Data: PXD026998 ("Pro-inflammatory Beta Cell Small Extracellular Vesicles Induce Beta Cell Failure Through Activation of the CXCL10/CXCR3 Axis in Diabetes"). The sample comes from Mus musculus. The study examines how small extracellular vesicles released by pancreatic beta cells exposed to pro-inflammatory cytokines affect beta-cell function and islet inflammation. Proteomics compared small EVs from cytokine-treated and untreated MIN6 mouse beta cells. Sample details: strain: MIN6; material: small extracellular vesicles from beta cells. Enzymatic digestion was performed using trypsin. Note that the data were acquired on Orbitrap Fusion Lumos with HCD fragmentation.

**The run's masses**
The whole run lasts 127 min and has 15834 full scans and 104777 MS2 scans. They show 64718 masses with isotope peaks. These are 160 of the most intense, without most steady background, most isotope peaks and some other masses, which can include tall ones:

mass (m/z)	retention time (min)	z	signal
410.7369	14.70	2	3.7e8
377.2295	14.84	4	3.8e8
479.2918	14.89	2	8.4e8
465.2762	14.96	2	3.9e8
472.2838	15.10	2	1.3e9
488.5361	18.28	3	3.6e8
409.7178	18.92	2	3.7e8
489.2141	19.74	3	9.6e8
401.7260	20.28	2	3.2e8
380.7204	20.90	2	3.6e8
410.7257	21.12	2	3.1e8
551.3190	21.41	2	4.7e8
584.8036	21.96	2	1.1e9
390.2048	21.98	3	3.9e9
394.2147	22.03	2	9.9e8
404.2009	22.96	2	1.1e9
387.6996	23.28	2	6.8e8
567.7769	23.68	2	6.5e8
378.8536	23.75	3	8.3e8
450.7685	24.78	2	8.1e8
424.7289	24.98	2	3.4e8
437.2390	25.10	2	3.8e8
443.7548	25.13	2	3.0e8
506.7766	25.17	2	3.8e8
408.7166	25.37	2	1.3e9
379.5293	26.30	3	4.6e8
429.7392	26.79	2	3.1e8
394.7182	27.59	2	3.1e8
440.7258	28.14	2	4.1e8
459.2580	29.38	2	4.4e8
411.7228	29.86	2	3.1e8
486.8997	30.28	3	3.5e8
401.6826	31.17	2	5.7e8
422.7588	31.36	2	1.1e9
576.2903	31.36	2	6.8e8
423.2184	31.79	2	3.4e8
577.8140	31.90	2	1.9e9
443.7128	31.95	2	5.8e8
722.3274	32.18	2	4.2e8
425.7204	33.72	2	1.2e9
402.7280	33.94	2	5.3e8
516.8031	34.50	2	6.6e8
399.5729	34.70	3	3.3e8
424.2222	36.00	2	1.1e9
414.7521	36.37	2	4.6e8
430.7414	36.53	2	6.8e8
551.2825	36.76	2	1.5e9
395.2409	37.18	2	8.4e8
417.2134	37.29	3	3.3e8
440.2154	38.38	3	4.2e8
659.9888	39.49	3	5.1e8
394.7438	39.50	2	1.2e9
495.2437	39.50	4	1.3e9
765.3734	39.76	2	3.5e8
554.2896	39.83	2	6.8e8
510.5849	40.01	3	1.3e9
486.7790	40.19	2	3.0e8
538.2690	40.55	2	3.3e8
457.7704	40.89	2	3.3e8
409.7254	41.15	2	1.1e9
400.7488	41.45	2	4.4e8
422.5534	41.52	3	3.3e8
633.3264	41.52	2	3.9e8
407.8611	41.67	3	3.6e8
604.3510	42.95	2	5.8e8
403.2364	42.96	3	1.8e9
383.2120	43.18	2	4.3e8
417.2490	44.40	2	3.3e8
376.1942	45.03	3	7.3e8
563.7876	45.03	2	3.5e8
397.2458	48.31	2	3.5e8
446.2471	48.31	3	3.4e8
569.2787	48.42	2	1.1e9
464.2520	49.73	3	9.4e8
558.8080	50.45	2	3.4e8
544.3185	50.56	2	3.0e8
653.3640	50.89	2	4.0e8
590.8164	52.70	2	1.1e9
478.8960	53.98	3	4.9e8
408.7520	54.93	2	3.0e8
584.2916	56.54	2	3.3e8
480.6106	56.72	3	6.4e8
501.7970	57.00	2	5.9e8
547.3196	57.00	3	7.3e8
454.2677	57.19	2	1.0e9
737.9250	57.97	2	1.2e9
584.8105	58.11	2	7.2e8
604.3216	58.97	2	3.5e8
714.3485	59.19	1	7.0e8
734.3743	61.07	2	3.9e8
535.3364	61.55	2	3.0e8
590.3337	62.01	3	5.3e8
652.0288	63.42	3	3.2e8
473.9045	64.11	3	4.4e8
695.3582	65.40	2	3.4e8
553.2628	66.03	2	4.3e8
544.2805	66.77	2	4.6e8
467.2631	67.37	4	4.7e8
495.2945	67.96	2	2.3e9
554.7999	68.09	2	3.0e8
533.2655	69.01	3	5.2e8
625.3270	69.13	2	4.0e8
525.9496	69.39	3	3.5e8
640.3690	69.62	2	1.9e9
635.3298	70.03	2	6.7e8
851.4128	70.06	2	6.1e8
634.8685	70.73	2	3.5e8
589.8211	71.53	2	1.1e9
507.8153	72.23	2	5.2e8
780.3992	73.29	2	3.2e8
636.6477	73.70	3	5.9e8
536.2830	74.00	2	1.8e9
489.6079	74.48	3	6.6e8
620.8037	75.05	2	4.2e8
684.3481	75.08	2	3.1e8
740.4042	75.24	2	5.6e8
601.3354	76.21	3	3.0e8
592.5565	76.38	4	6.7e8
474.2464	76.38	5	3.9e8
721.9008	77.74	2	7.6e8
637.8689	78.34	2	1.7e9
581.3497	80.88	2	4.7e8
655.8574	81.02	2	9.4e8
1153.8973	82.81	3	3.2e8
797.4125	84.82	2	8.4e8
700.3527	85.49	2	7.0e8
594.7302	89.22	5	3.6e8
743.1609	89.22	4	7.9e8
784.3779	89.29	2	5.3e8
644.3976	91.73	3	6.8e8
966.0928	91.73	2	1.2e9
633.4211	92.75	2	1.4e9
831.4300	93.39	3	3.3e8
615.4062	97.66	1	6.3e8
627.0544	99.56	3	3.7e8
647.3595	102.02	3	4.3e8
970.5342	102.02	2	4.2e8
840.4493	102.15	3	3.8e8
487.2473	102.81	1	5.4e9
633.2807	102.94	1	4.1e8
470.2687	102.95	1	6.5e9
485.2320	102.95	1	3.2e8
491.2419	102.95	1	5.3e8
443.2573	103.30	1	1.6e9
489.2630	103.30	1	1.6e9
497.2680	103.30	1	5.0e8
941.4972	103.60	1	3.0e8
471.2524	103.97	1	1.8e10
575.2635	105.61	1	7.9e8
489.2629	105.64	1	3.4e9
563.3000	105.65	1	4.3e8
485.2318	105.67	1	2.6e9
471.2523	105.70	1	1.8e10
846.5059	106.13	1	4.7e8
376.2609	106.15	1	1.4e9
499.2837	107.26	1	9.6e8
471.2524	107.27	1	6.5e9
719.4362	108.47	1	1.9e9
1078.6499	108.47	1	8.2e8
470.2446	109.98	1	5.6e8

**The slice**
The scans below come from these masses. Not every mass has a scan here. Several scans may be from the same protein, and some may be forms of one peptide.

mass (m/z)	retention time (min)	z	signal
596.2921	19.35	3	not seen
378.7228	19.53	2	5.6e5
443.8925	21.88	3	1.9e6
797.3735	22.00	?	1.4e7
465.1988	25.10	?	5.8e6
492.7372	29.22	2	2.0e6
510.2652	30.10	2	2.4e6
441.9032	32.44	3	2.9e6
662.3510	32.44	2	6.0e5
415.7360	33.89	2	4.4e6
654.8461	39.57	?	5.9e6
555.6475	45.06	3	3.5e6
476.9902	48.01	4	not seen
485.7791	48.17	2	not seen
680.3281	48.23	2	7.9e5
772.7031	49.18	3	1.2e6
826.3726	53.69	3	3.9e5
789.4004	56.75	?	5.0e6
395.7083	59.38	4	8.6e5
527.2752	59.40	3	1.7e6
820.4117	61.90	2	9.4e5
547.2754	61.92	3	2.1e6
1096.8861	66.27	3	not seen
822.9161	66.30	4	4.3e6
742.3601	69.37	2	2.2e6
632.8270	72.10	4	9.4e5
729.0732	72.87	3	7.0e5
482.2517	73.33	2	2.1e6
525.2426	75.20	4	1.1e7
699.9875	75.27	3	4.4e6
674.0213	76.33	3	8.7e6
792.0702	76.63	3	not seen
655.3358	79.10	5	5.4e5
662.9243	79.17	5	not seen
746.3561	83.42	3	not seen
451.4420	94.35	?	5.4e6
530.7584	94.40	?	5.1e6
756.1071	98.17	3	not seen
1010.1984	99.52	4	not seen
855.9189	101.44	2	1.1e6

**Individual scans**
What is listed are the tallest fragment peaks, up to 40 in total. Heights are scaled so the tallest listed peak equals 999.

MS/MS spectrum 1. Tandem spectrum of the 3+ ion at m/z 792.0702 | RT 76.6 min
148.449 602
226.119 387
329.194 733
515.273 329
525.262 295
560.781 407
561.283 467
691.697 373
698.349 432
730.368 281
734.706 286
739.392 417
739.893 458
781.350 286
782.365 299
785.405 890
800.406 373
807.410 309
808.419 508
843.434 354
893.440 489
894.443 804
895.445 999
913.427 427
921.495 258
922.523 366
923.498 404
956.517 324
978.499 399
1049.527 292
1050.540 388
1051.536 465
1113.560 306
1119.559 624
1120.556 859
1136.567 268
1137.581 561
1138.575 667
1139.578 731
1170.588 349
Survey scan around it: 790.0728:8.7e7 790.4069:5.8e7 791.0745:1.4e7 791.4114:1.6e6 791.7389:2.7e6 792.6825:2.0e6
Marked peaks:
* 329.19 = y3+
* 515.27 = y4+
* 800.41 = y7+
* 843.43 = b8+
* 913.43 = y8-H2O+
* 956.52 = b9+
Suggested sequence: RETAGQSLLQQTQMGDIWPGR selected as M+2, 90%

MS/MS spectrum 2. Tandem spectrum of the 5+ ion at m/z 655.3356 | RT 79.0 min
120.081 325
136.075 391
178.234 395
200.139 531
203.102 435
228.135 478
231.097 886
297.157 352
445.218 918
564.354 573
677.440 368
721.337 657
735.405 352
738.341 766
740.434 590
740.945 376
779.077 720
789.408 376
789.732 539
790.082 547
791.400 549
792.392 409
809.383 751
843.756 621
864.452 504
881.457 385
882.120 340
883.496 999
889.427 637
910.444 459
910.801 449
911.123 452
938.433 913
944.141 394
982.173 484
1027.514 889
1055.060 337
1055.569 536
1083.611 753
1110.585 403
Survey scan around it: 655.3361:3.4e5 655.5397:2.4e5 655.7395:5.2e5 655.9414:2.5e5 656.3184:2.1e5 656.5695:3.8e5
Marked peaks:
* 200.14 = y2-H2O+
* 445.22 = y9++
* 721.34 = y7+
* 738.34 = b7+
* 779.08 = y23+++
* 809.38 = b8+
* 889.43 = y9+
* 938.43 = b9+
* 1055.06 = y21++
* 1055.57 = y21++ 13C
* 1110.59 = y22-H2O++
Suggested sequence: VHVSEEGAEPEAMLEVLGPKPALPAGTEDTAK, 60%; other, 40%

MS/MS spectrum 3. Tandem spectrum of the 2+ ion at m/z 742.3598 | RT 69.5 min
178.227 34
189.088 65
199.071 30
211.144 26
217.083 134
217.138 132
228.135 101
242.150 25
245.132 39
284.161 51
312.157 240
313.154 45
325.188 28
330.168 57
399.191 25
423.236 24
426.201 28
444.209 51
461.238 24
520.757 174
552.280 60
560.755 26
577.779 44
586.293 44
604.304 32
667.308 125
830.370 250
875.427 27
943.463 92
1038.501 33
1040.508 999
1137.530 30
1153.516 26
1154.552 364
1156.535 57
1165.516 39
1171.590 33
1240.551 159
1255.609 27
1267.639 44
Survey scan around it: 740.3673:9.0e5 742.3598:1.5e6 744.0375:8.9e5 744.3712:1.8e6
Marked peaks:
* 189.09 = a2+
* 199.07 = b2-H2O+
* 211.14 = int. PL
* 217.08 = b2+
* 228.14 = int. IN
* 312.16 = b3-H2O+
* 325.19 = int. INP
* 330.17 = b3+
* 423.24 = y3+
* 426.20 = b4-H2O+
* 444.21 = b4+
* 520.76 = y8++
* 552.28 = y4+
* 577.78 = y9++
* 667.31 = y5+
* 830.37 = y6+
* 943.46 = y7+
* 1040.51 = y8+
* 1137.53 = y9-NH3+
* 1154.55 = y9+
* 1267.64 = y10+
Suggested sequence: DTINPLYDETFR, 99%

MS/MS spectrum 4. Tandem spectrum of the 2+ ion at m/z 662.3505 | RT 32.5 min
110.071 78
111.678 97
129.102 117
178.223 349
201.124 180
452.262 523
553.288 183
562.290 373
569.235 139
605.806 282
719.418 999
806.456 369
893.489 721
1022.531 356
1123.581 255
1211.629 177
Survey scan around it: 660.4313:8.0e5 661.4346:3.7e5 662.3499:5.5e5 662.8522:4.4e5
Marked peaks:
* 110.07 = imm(H)
* 129.10 = y1-H2O+
* 201.12 = b2+
* 452.26 = y4+
* 553.29 = y11-H2O++
* 562.29 = y11++
* 605.81 = y12++
* 719.42 = y7+
* 806.46 = y8+
* 893.49 = y9+
* 1022.53 = y10+
* 1123.58 = y11+
Suggested sequence: ISTESSPGLPAHK, 99%

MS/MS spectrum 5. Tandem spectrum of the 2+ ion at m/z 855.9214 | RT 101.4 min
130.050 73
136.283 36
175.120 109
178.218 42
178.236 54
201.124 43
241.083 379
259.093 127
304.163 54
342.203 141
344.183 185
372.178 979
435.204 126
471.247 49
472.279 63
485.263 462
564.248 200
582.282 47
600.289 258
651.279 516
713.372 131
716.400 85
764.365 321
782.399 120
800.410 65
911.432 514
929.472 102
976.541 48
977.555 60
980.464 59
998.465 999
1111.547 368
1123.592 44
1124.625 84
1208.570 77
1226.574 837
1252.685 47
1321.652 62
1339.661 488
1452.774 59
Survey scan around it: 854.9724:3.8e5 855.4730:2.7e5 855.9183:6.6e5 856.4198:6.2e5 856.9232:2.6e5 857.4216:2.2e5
Marked peaks:
* 130.05 = b1+
* 175.12 = y1+
* 201.12 = int. LS
* 241.08 = b2-H2O+
* 259.09 = b2+
* 304.16 = y2+
* 342.20 = int. ILD
* 344.18 = a3+
* 372.18 = b3+
* 435.20 = y3+
* 471.25 = int. EILD
* 485.26 = b4+
* 564.25 = y4+
* 582.28 = b5-H2O+
* 600.29 = b5+
* 651.28 = y5+
* 713.37 = b6+
* 764.37 = y6+
* 782.40 = b7-H2O+
* 800.41 = b7+
* 911.43 = y7+
* 929.47 = b8-H2O+
* 980.46 = y8-H2O+
* 998.47 = y8+
* 1111.55 = y9+
* 1208.57 = y10-H2O+
* 1226.57 = y10+
* 1321.65 = y11-H2O+
* 1339.66 = y11+
Suggested sequence: (ac)-SEILDLSFLSEMER, 99%

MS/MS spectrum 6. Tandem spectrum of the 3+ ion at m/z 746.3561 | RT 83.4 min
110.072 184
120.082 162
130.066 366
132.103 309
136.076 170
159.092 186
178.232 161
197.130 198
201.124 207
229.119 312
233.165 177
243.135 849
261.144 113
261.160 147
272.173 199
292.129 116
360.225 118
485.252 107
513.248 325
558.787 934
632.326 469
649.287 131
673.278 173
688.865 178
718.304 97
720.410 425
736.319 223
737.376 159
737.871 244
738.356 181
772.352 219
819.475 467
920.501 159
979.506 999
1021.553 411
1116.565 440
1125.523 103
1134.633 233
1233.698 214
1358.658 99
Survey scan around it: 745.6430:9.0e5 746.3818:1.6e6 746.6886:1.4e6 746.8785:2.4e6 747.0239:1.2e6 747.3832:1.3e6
Marked peaks:
* 132.10 = y1+
* 136.08 = imm(Y)
* 159.09 = imm(W)
* 201.12 = a2+
* 229.12 = b2+
* 243.14 = y2-H2O+
* 261.14 = y2+
* 649.29 = b5+
* 718.30 = b6-H2O+
* 736.32 = b6+
Suggested sequence: LDYQESPPGKEISC(cam)WSVEL, 90%
Further peaks fit a co-eluting peptide: DLFHC(cam)VSFTLPR/2 at m/z 746.38, with y2+ 272.17, b4+ 513.25, b5+ 673.28, y6+ 720.41, b6+ 772.35, y7+ 819.48, y8+ 979.51, y9+ 1116.57

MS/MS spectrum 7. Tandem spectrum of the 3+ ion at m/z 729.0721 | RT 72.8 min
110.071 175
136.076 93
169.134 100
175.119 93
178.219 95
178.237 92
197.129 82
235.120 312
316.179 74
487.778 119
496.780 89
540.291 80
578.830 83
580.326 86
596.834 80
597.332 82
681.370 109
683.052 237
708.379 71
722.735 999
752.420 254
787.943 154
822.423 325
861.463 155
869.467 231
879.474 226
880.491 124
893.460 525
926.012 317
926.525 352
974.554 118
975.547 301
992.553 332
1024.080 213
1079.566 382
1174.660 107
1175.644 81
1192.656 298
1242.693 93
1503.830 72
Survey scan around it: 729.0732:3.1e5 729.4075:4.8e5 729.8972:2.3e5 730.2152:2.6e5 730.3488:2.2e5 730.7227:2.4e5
Marked peaks: none made
Suggested sequence: no confident match

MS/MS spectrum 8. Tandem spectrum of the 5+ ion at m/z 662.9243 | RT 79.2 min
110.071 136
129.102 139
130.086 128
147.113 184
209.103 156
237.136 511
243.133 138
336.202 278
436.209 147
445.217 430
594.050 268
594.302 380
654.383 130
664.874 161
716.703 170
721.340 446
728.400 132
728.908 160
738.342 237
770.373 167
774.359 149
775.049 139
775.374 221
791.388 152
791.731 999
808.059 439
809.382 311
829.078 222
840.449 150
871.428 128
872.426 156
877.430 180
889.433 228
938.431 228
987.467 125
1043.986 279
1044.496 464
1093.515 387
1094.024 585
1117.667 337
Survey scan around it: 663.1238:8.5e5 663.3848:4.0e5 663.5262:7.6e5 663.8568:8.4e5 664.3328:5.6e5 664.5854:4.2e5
Marked peaks:
* 110.07 = imm(H)
* 129.10 = y1-H2O+
* 130.09 = y1-NH3+
* 147.11 = y1+
* 209.10 = y4-NH3++
* 237.14 = b2+
* 243.13 = int. LE
* 336.20 = b3+
* 436.21 = y9-H2O++
* 445.22 = y9++
* 721.34 = y7+
* 738.34 = b7+
* 770.37 = b22+++
* 774.36 = y8-H2O+
* 791.73 = y23+++
* 808.06 = b23+++
* 809.38 = b8+
* 871.43 = y9-H2O+
* 877.43 = y26+++
* 889.43 = y9+
* 938.43 = b9+
Suggested sequence: VHVSEEGAEPEAMLEVLGPKPALPAGTEDTAK and a calcium ion in place of two protons (+37.947 Da), position not fixed by the fragments, 40%; other, 60%

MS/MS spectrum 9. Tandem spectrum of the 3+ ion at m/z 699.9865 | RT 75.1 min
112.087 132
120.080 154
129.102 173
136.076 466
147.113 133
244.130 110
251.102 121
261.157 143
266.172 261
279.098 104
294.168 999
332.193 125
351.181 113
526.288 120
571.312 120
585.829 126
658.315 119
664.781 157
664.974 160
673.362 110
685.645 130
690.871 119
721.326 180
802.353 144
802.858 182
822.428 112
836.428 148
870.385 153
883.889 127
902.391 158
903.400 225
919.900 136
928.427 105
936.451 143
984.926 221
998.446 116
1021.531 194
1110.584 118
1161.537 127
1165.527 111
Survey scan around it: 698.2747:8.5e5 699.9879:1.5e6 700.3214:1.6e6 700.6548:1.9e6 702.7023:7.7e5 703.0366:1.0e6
Marked peaks:
* 112.09 = imm(R-NH3)
* 120.08 = imm(F)
* 129.10 = y1-H2O+
* 136.08 = imm(Y)
* 147.11 = y1+
* 244.13 = y2-NH3+
* 261.16 = y2+
* 266.17 = a2+
* 294.17 = b2+
* 332.19 = y3+
* 351.18 = b5++
* 658.32 = y5+
* 802.35 = b12++
* 802.86 = b12++ 13C
* 883.89 = b13++
Suggested sequence: RHPYFYAPELLYYANK with an iron(III) ion in place of three protons (+52.911 Da); the site is not settled, 40%; other, 60%

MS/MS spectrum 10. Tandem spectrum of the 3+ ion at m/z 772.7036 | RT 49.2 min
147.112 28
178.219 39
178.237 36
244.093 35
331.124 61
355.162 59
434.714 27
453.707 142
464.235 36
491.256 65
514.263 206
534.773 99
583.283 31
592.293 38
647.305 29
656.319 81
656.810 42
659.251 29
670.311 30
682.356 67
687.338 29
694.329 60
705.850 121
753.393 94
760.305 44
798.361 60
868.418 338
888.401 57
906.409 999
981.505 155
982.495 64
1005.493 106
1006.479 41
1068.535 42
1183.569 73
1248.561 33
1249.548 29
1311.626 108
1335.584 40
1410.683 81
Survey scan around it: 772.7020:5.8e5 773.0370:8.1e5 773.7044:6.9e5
Marked peaks:
* 147.11 = y1+
* 244.09 = int. DQ
* 331.12 = int. SDQ
* 355.16 = int. PAAD
* 434.71 = b8++
* 453.71 = y8++
* 464.24 = y4+
* 491.26 = b9++
* 514.26 = b4+
* 534.77 = b10++
* 583.28 = b11-H2O++
* 592.29 = b11++
* 647.31 = b12-H2O++
* 656.32 = b12++
* 659.25 = int. PDTESE
* 682.36 = b6+
* 694.33 = y6+
* 705.85 = b13++
* 753.39 = b7+
* 868.42 = b8+
* 888.40 = y8-H2O+
* 906.41 = y8+
* 981.51 = b9+
* 1005.49 = y9+
* 1068.54 = b10+
* 1183.57 = b11+
* 1248.56 = y11+
* 1311.63 = b12+
* 1335.58 = y12+
* 1410.68 = b13+
Suggested sequence: REEVPAADLSDQVPDTESETK, 99%

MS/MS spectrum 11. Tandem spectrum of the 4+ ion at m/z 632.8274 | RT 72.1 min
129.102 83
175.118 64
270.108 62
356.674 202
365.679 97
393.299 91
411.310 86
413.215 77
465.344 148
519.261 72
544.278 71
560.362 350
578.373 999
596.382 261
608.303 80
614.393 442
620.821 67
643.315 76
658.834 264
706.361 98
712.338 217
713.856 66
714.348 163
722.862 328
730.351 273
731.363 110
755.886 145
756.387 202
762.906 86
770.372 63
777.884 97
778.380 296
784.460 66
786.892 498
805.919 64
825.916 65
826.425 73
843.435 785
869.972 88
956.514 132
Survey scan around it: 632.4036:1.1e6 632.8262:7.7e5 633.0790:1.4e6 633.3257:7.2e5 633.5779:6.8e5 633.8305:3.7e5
Marked peaks:
* 175.12 = y1+
* 356.67 = b7-H2O++
* 365.68 = b7++
* 413.22 = b8-H2O++
* 544.28 = y9++
* 608.30 = y10++
* 643.32 = b6+
* 658.83 = y11++
* 712.34 = b7-H2O+
* 713.86 = y12-H2O++
* 714.35 = y12-NH3++
* 722.86 = y12++
* 730.35 = b7+
* 777.88 = b14-H2O++
* 778.38 = b14-NH3++
* 784.46 = y6+
* 786.89 = b14++
* 843.44 = b8+
* 956.51 = b9+
Suggested sequence: RETAGQSLLQQTQMGDIWPGRR, 99%

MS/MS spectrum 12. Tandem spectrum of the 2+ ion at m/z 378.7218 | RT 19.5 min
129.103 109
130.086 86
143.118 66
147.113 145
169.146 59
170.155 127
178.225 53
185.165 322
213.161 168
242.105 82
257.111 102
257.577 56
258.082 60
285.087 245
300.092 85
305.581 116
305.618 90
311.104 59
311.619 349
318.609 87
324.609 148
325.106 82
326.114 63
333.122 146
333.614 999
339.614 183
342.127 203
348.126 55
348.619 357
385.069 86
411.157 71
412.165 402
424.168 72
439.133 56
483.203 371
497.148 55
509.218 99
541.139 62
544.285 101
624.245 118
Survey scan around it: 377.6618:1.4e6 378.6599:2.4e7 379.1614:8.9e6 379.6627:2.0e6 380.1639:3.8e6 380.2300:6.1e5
Marked peaks: none made
Suggested sequence: not identified

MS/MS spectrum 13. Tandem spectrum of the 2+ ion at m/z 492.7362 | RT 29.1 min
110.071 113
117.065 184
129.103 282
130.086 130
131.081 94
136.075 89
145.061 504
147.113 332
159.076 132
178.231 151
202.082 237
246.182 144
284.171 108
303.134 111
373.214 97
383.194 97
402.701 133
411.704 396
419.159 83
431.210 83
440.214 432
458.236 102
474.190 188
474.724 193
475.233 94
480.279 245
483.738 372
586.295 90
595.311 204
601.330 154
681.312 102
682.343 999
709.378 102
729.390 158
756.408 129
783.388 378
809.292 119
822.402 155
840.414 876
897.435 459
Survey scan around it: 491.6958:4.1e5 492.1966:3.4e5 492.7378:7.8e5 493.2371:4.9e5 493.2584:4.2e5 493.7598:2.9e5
Marked peaks:
* 117.07 = a2+
* 129.10 = y1-H2O+
* 130.09 = y1-NH3+
* 131.08 = int. GT-CO
* 145.06 = b2+
* 147.11 = y1+
* 159.08 = int. GT
* 202.08 = b3+
* 246.18 = y2+
* 303.13 = b4+
* 383.19 = y7-H2O++
* 411.70 = y8-H2O++
* 440.21 = y9-H2O++
* 480.28 = y4+
* 595.31 = y5+
* 682.34 = y6+
* 783.39 = y7+
* 822.40 = y8-H2O+
* 840.41 = y8+
* 897.44 = y9+
Suggested sequence: SGGTSDSFVK, 99%

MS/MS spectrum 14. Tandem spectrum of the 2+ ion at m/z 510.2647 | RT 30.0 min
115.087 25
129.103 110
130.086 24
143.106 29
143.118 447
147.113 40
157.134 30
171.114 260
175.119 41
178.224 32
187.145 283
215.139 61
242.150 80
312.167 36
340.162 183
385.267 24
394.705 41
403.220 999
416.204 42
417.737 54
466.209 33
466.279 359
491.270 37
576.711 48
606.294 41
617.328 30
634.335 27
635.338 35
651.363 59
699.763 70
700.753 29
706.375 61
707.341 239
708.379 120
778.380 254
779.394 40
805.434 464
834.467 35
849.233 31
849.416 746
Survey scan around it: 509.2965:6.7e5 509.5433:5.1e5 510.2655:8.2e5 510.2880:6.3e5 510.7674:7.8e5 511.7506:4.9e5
Marked peaks:
* 129.10 = y1-H2O+
* 130.09 = y1-NH3+
* 143.12 = a2+
* 147.11 = y1+
* 171.11 = b2+
* 242.15 = b3+
* 416.20 = y8-H2O++
* 491.27 = y4+
* 606.29 = y5+
* 707.34 = y6+
* 778.38 = y7+
* 849.42 = y8+
Suggested sequence: AVAATDC(cam)IAK, 99%

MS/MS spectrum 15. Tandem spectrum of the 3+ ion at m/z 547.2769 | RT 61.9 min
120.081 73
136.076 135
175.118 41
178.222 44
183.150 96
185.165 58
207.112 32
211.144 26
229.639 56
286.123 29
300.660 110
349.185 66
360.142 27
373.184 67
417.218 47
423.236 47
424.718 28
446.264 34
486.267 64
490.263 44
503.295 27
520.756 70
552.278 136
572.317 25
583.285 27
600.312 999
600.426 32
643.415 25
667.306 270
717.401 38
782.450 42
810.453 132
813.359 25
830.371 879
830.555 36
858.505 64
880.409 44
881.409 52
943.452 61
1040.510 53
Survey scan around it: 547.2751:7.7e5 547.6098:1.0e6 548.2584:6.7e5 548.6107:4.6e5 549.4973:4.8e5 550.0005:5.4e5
Compared with scan 3, this peptide measures about 156.10 Da heavier. The peaks in common include scan 3's y3+, y4+, y5+, y6+, y7+, y8+ and y8++. Shifted by that mass: that scan's b2+ to 373.18 (b3+ here), b3+ to 486.27 (b4+ here), b4+ to 600.31 (b5+ here).
Marked peaks:
* 120.08 = imm(F)
* 136.08 = imm(Y)
* 175.12 = y1+
* 183.15 = int. PL-CO
* 211.14 = int. PL
* 300.66 = b5++
* 349.19 = b6++
* 373.18 = b3+
* 423.24 = y3+
* 486.27 = b4+
* 520.76 = y8++
* 552.28 = y4+
* 572.32 = a5+
* 583.29 = b5-NH3+
* 600.31 = b5+
* 667.31 = y5+
* 782.45 = a7+
* 810.45 = b7+
* 830.37 = y6+
* 943.45 = y7+
* 1040.51 = y8+
Suggested sequence: RDTINPLYDETFR, 99%

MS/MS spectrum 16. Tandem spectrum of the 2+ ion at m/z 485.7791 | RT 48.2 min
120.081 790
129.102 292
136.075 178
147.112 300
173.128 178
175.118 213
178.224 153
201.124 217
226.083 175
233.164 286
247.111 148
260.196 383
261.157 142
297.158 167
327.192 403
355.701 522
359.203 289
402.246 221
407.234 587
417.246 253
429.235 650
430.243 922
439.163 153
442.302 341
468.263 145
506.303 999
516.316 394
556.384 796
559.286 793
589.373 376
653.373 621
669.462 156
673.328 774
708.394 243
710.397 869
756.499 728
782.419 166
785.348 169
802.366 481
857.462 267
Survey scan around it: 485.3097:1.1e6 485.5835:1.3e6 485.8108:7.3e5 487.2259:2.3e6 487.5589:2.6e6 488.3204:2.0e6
Marked peaks:
* 120.08 = imm(F)
* 175.12 = y1+
* 233.16 = a2+
* 261.16 = b2+
* 327.19 = y5++
* 355.70 = y6++
* 417.25 = y3+
* 429.24 = y7++
* 516.32 = y4+
* 653.37 = y5+
* 710.40 = y6+
* 857.46 = y7+
Suggested sequence: LFGHVLER, 99%

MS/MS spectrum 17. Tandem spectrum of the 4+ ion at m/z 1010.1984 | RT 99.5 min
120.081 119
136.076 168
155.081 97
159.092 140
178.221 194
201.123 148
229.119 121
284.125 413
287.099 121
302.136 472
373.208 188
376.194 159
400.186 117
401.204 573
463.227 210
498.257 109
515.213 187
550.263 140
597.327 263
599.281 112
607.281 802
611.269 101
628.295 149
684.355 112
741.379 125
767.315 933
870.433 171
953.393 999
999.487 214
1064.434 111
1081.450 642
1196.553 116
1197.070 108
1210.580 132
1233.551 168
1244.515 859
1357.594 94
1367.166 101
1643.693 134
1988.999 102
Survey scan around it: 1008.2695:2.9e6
Marked peaks:
* 120.08 = imm(F)
* 136.08 = imm(Y)
* 155.08 = b2-H2O+
* 159.09 = imm(W)
* 201.12 = int. EV-CO
* 229.12 = int. EV
* 284.13 = b3-H2O+
* 287.10 = int. NGD
* 302.14 = b3+
* 373.21 = a4+
* 376.19 = y3+
* 400.19 = int. DLGN
* 401.20 = b4+
* 463.23 = y4+
* 498.26 = b5+
* 550.26 = y5+
* 597.33 = b6+
* 599.28 = int. PVSWE
* 607.28 = y6+
* 684.36 = b7+
* 767.32 = y7+
* 870.43 = b8+
* 953.39 = y8+
* 999.49 = b9+
* 1064.43 = y9-NH3+
* 1081.45 = y9+
* 1244.52 = y10+
* 1357.59 = y11+
* 1643.69 = y14+
Suggested sequence: ATEVPVSWESFNNGDC(cam)FILDLGNDIYQWC(cam)GSSSNR, 99%

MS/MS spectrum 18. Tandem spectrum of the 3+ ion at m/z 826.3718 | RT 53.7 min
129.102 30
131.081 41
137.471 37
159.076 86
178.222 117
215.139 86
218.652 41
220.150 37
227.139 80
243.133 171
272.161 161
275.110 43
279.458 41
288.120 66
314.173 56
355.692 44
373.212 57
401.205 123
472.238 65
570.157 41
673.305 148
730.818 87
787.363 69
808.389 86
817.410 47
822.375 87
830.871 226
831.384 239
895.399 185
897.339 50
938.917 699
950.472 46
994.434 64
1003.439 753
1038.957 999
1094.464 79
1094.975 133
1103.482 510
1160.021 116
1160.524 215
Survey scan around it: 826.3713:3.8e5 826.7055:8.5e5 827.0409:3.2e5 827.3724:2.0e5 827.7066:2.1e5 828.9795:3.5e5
Marked peaks:
* 131.08 = a2+
* 159.08 = b2+
* 215.14 = int. LE-CO
* 243.13 = int. LE
* 272.16 = b3+
* 288.12 = int. AES
* 314.17 = int. ALE
* 373.21 = a4+
* 401.21 = b4+
* 472.24 = b5+
* 673.31 = y12++
* 730.82 = y13++
* 787.36 = y14++
* 808.39 = y7+
* 830.87 = y15++
* 895.40 = y16++
* 938.92 = y17++
* 994.43 = y18-H2O++
* 1003.44 = y18++
* 1038.96 = y19++
* 1094.46 = y20-H2O++
* 1094.98 = y20-NH3++
* 1103.48 = y20++
* 1160.02 = y21++
* 1160.52 = y21++ 13C
Suggested sequence: SALEAESESLDSYTADSDSTSRR, 99%

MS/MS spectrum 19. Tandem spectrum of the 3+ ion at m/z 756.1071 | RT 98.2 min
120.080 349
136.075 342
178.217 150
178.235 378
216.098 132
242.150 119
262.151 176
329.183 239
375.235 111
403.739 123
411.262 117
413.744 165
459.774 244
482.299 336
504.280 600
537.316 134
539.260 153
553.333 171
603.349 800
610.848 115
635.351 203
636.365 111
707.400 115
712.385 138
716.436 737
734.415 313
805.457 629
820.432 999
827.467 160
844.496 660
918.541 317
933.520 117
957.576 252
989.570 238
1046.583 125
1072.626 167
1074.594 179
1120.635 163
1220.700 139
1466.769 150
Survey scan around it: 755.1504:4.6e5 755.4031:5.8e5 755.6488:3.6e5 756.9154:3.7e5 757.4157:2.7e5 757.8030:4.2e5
Marked peaks:
* 136.08 = imm(Y)
* 216.10 = b2+
* 242.15 = int. LAG
* 262.15 = y2+
* 329.18 = b3+
* 539.26 = y5+
* 820.43 = y8+
* 933.52 = y9+
* 1120.64 = b11+
Suggested sequence: SQLIQPSGPLVVLLPLAGGYSR selected as M+1, 90%

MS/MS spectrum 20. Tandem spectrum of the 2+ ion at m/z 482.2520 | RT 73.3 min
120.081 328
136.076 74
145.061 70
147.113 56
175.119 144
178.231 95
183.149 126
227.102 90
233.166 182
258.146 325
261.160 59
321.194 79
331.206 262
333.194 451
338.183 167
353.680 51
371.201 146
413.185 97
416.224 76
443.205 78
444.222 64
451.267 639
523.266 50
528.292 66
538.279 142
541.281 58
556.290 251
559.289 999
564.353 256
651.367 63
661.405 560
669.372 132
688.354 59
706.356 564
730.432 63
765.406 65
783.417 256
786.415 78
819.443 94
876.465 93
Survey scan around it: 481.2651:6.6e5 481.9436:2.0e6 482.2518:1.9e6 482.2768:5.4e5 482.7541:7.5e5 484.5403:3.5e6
Marked peaks:
* 120.08 = imm(F)
* 145.06 = b2+
* 147.11 = y1+
* 227.10 = int. PE
* 233.17 = int. LF-CO
* 258.15 = b3+
* 261.16 = int. LF
* 333.19 = y2+
* 353.68 = y5++
* 413.19 = int. PEW
* 444.22 = y3-H2O+
* 541.28 = y4-H2O+
* 559.29 = y4+
* 688.35 = y5-H2O+
* 706.36 = y5+
* 819.44 = y6+
* 876.47 = y7+
Suggested sequence: SGLFPEWK, 99%

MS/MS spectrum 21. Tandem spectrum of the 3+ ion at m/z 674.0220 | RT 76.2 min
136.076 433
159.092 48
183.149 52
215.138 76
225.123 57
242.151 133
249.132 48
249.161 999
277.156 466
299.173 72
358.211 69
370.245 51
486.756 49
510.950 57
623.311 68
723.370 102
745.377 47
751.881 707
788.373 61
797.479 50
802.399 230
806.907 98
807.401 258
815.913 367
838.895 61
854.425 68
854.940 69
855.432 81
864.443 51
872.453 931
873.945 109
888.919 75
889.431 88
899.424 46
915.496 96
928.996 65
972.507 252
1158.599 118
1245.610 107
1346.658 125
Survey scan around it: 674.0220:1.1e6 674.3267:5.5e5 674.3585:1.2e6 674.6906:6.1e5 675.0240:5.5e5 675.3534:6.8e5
Marked peaks:
* 136.08 = imm(Y)
* 159.09 = imm(W)
* 242.15 = int. LQ
* 249.16 = a2+
* 277.16 = b2+
* 299.17 = int. LQG
* 358.21 = y3+
* 486.76 = y9++
* 623.31 = y11++
* 723.37 = y13++
* 745.38 = y6+
* 751.88 = y14++
* 802.40 = y7+
* 806.91 = y15-H2O++
* 807.40 = y15-NH3++
* 815.91 = y15++
* 872.45 = y16++
* 929.00 = y17++
* 972.51 = y9+
* 1245.61 = y11+
* 1346.66 = y12+
Suggested sequence: YILQGVTSWGLGC(cam)ARPNK, 99%

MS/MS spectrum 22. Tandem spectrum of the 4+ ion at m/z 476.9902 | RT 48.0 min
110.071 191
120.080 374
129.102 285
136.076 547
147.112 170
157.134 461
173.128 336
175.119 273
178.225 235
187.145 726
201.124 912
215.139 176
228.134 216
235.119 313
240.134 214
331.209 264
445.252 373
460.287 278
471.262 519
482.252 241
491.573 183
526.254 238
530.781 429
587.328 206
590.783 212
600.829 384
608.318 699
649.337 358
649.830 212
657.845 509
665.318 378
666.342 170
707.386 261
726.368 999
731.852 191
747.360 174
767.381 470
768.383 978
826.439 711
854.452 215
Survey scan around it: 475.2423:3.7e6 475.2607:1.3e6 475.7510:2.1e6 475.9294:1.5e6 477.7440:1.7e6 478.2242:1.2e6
Marked peaks:
* 110.07 = imm(H)
* 120.08 = imm(F)
* 136.08 = imm(Y)
* 175.12 = y1+
* 187.15 = a2+
* 215.14 = b2+
* 331.21 = y3+
* 445.25 = y4+
* 526.25 = b9++
* 590.78 = b10-H2O++
* 608.32 = y5+
* 707.39 = y6+
* 854.45 = y7+
Suggested sequence: TLSPHYNHTFVYNGVR, 90%

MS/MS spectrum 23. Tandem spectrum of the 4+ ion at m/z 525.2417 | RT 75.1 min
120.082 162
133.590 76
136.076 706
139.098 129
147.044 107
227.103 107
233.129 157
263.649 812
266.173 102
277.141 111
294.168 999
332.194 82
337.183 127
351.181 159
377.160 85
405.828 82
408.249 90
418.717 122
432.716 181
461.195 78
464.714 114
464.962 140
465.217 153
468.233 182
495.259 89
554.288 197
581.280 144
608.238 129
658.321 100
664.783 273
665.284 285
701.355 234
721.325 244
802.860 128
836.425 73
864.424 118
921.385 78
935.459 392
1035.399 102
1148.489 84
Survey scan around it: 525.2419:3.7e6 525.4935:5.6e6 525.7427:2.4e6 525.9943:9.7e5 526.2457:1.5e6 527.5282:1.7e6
Marked peaks:
* 120.08 = imm(F)
* 136.08 = imm(Y)
* 266.17 = a2+
* 277.14 = b2-NH3+
* 294.17 = b2+
* 332.19 = y3+
* 351.18 = b5++
* 432.72 = b6++
* 468.23 = b7++
* 495.26 = y4+
* 554.29 = b4+
* 658.32 = y5+
* 701.36 = b5+
* 836.43 = a6+
* 864.42 = b6+
* 935.46 = b7+
Suggested sequence: RHPYFYAPELLYYANK and an iron(III) ion in place of three protons (+52.911 Da), position not fixed by the fragments, 90%

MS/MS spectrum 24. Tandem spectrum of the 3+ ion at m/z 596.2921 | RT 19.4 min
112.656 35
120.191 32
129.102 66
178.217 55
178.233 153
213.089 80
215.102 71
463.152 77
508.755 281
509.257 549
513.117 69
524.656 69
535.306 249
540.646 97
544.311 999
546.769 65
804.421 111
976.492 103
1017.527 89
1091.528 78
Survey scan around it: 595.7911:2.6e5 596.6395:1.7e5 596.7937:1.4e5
Marked peaks: none made
Suggested sequence: not identified

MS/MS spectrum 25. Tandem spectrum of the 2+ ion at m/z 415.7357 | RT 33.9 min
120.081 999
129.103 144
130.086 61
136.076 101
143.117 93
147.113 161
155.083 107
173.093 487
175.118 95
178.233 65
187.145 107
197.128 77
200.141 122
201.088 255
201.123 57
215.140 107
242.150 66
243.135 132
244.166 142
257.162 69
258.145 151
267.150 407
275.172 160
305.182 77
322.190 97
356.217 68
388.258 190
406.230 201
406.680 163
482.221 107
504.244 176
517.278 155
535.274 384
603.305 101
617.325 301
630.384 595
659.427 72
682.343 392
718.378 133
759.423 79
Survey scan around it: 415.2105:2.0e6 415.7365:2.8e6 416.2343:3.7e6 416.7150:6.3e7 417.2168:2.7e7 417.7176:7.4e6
Marked peaks:
* 129.10 = y1-H2O+
* 130.09 = y1-NH3+
* 147.11 = y1+
* 173.09 = a2+
* 201.09 = b2+
* 257.16 = y2-H2O+
* 258.15 = y2-NH3+
* 275.17 = y2+
* 356.22 = int. LEI
* 388.26 = y3+
* 630.38 = y5+
* 759.42 = y6+
Suggested sequence: AELEIQK, 85%; other, 15%
Further peaks fit a co-eluting peptide: FFETSAK/2 at m/z 415.21, with y3+ 305.18, y4+ 406.23, y5+ 535.27, y6+ 682.34

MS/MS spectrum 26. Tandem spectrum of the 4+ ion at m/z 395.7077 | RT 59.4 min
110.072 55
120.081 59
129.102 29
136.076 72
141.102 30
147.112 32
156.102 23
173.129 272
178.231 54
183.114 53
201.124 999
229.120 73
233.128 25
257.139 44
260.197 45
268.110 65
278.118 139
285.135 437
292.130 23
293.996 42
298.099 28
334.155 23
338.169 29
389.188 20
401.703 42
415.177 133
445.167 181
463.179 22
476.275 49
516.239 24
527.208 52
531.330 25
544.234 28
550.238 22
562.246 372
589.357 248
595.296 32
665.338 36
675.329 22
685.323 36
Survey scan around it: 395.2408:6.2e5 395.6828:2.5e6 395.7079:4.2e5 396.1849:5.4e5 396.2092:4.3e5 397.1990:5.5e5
Marked peaks:
* 110.07 = imm(H)
* 120.08 = imm(F)
* 129.10 = y1-H2O+
* 136.08 = imm(Y)
* 147.11 = y1+
* 401.70 = y6++
* 595.30 = y9-NH3++
* 665.34 = b5+
Suggested sequence: LPYQYLHYAHFK, 90%

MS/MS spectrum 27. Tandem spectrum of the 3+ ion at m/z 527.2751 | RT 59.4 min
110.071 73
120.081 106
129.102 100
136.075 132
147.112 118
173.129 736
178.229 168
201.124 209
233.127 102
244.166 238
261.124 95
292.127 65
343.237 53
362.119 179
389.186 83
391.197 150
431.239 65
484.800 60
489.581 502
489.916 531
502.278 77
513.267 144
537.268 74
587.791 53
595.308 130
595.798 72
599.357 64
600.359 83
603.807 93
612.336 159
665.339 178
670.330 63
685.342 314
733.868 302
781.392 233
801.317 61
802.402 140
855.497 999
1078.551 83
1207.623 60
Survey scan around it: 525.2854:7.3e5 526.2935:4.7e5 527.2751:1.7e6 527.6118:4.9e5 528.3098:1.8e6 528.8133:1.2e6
Marked peaks:
* 110.07 = imm(H)
* 120.08 = imm(F)
* 129.10 = y1-H2O+
* 136.08 = imm(Y)
* 147.11 = y1+
* 389.19 = int. PYQ
* 431.24 = y3+
* 489.58 = y11+++
* 489.92 = y11+++ 13C
* 502.28 = y4+
* 603.81 = y9++
* 665.34 = b5+
* 685.34 = y10++
* 733.87 = y11++
* 802.40 = y6+
* 1078.55 = b8+
Suggested sequence: LPYQYLHYAHFK, 99%

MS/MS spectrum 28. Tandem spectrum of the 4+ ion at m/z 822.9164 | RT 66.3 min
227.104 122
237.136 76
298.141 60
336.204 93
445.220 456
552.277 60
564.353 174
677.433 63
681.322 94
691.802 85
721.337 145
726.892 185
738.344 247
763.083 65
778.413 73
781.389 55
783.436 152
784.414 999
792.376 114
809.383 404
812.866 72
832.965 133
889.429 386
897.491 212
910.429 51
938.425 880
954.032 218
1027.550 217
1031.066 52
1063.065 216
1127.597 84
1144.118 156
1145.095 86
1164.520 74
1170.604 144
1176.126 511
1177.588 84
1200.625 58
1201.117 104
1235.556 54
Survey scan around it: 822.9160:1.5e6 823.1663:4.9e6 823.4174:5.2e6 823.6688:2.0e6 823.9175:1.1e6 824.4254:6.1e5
Marked peaks:
* 227.10 = int. EP
* 237.14 = b2+
* 298.14 = int. AEP
* 336.20 = b3+
* 445.22 = y9++
* 552.28 = b5+
* 681.32 = b6+
* 691.80 = b13++
* 721.34 = y7+
* 726.89 = y15++
* 738.34 = b7+
* 781.39 = a8+
* 783.44 = y16++
* 784.41 = y23+++
* 792.38 = y8+
* 809.38 = b8+
* 812.87 = b15++
* 832.97 = y17++
* 889.43 = y9+
* 897.49 = y18++
* 910.43 = a9+
* 938.43 = b9+
* 954.03 = y19++
* 1027.55 = y20++
* 1031.07 = y21-CH4SO++
* 1063.07 = y21++
* 1127.60 = y22++
* 1144.12 = y23-CH4SO++
* 1164.52 = b11+
* 1170.60 = y12+
* 1176.13 = y23++
* 1200.63 = b23++
* 1201.12 = b23++ 13C
* 1235.56 = b12+
Suggested sequence: VHVSEEGAEPEAM(ox)LEVLGPKPALPAGTEDTAK, 99%

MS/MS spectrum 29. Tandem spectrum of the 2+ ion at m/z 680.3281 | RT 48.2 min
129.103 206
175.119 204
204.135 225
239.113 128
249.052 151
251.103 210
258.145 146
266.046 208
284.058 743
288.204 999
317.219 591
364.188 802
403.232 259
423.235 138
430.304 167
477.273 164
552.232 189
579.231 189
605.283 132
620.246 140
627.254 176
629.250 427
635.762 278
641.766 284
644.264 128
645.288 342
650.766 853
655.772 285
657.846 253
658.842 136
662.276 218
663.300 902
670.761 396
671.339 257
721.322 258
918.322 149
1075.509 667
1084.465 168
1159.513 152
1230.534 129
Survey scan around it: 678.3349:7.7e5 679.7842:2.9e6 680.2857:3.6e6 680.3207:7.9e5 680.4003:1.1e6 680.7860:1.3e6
Marked peaks:
* 129.10 = y1-H2O+
* 258.15 = y2-NH3+
* 1084.47 = b9+
* 1159.51 = y9+
* 1230.53 = y10+
Suggested sequence: KATGDWFYDQK selected as M+1, 70%; other, 30%

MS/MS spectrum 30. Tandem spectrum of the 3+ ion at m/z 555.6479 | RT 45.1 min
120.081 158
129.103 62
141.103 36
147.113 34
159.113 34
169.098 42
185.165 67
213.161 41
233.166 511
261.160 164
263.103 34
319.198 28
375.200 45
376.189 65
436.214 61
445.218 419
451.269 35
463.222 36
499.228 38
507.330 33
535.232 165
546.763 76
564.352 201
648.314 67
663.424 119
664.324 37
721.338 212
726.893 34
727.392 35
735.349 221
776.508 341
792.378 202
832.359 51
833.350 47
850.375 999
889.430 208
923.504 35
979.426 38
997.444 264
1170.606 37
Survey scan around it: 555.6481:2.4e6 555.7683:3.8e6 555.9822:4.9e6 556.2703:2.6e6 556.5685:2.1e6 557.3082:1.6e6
Compared with scan 28, the neutral mass is about 1623.71 Da lighter. The peaks in common include that scan's y7+, y8+, y9+, y9++, y12+ and y15++.
Marked peaks:
* 129.10 = y1-H2O+
* 147.11 = y1+
* 185.17 = a2+
* 213.16 = b2+
* 319.20 = y3+
* 436.21 = y9-H2O++
* 445.22 = y9++
* 507.33 = int. PKPAL
* 663.42 = b7+
* 664.32 = y6+
* 721.34 = y7+
* 726.89 = y15++
* 727.39 = y15++ 13C
* 776.51 = b8+
* 792.38 = y8+
* 889.43 = y9+
* 1170.61 = y12+
Suggested sequence: VLGPKPALPAGTEDTAK, 99%

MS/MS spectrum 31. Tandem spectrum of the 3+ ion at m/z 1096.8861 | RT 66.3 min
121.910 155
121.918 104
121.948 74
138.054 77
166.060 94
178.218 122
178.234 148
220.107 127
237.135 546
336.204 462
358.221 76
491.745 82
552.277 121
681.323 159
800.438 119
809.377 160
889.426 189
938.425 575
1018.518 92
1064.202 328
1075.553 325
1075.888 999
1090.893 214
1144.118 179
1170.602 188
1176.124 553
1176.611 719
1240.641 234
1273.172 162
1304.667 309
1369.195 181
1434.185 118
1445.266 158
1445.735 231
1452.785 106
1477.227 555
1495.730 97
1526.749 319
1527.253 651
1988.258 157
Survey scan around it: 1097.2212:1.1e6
The same neutral mass as scan 28, at another charge and at about the same time. Shared peaks include that scan's b3+, b5+, b6+, b8+, b9+, y9+, y12+ and y23++.
Marked peaks:
* 237.14 = b2+
* 336.20 = b3+
* 552.28 = b5+
* 681.32 = b6+
* 809.38 = b8+
* 889.43 = y9+
* 938.43 = b9+
* 1075.55 = prec-CH4SO+++
* 1075.89 = prec-CH4SO+++ 13C
* 1090.89 = prec-H2O+++
* 1144.12 = y23-CH4SO++
* 1170.60 = y12+
* 1176.12 = y23++
* 1240.64 = y24++
* 1304.67 = y26++
* 1369.20 = y27++
* 1452.79 = y15+
* 1477.23 = y29++
* 1526.75 = y30++
* 1527.25 = b30-H2O++
Suggested sequence: VHVSEEGAEPEAM(ox)LEVLGPKPALPAGTEDTAK, 90%

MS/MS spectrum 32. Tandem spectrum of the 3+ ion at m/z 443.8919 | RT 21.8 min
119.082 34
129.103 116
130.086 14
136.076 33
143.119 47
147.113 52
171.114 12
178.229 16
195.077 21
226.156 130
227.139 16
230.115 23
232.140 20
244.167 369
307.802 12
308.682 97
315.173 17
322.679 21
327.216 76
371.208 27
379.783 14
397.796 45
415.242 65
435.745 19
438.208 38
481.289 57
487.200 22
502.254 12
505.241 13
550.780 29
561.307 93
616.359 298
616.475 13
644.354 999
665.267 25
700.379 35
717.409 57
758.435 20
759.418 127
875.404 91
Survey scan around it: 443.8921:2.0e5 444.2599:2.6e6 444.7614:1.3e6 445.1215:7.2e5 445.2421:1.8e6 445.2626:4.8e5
Marked peaks:
* 230.12 = b2+
* 232.14 = y2+
* 438.21 = y8++
* 502.25 = y9++
* 505.24 = y5+
* 550.78 = y10++
* 665.27 = y6+
* 875.40 = y8+
Suggested sequence: TQPKPIC(cam)ASDGR, 90%

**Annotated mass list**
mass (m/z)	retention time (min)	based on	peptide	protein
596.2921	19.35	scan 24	no label	-
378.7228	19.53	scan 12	no label	-
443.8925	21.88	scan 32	TQPKPIC(cam)ASDGR	Smoc1
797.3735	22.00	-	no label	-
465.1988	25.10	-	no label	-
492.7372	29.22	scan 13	SGGTSDSFVK	Sytl4 (or a close relative)
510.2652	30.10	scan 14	AVAATDC(cam)IAK	-
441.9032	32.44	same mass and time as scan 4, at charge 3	ISTESSPGLPAHK	Sytl4
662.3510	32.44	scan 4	ISTESSPGLPAHK	Sytl4
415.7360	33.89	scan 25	AELEIQK	Aprt (or a close relative)
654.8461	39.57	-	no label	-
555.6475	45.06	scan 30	VLGPKPALPAGTEDTAK	-
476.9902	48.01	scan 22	TLSPHYNHTFVYNGVR	Sytl4
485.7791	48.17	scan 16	LFGHVLER	P3h4
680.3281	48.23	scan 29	KATGDWFYDQK selected as M+1 (uncertain)	Sytl4, if the peptide is right
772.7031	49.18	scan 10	REEVPAADLSDQVPDTESETK	-
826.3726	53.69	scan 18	SALEAESESLDSYTADSDSTSRR	Sytl4
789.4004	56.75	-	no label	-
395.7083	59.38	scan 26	LPYQYLHYAHFK	P3h4
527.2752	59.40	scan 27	LPYQYLHYAHFK	P3h4
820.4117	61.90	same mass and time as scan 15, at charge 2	RDTINPLYDETFR	Sytl4
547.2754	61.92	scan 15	RDTINPLYDETFR	Sytl4
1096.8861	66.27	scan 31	VHVSEEGAEPEAM(ox)LEVLGPKPALPAGTEDTAK	-
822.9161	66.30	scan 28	VHVSEEGAEPEAM(ox)LEVLGPKPALPAGTEDTAK	-
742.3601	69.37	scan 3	DTINPLYDETFR	Sytl4
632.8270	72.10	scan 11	RETAGQSLLQQTQMGDIWPGRR	Sytl4
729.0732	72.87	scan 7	no label	-
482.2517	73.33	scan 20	SGLFPEWK	Sytl4
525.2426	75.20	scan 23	RHPYFYAPELLYYANK with an iron(III) ion in place of three protons (+52.911 Da); the site is not settled	-
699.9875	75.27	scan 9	RHPYFYAPELLYYANK with an iron(III) ion in place of three protons (+52.911 Da) (unlocalised) (only a guess)	-
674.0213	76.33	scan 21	YILQGVTSWGLGC(cam)ARPNK	-
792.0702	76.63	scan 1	RETAGQSLLQQTQMGDIWPGR selected as M+2	Sytl4
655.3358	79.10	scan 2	VHVSEEGAEPEAMLEVLGPKPALPAGTEDTAK (uncertain)	-
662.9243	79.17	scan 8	VHVSEEGAEPEAMLEVLGPKPALPAGTEDTAK + a calcium ion in place of two protons (+37.947 Da) (site open) (only a guess)	-
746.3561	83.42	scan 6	LDYQESPPGKEISC(cam)WSVEL	-
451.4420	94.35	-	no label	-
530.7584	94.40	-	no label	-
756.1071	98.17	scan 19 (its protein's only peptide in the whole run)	SQLIQPSGPLVVLLPLAGGYSR selected as M+1	Pcsk9 (rests on one peptide)
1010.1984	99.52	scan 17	ATEVPVSWESFNNGDC(cam)FILDLGNDIYQWC(cam)GSSSNR	-
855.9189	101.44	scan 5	(ac)-SEILDLSFLSEMER	Sytl4

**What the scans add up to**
- Scans 1, 3, 4, 5, 11, 13, 15, 18, 20 and 22: 10 peptides of Synaptotagmin-like protein 4 (Sytl4, Q9R0Q1). These scans cover residues 2-15, 149-170, 194-216, 222-229, 419-431, 486-498, 545-554 and 575-590 of its 673 residues. 1 of the peptides could also come from a close relative. Scan 29 may belong here too.
- Scans 16, 26 and 27: 2 peptides of Endoplasmic reticulum protein SC65 (P3h4, Q8K2B0). These scans cover residues 111-118 and 149-160 of its 443 residues.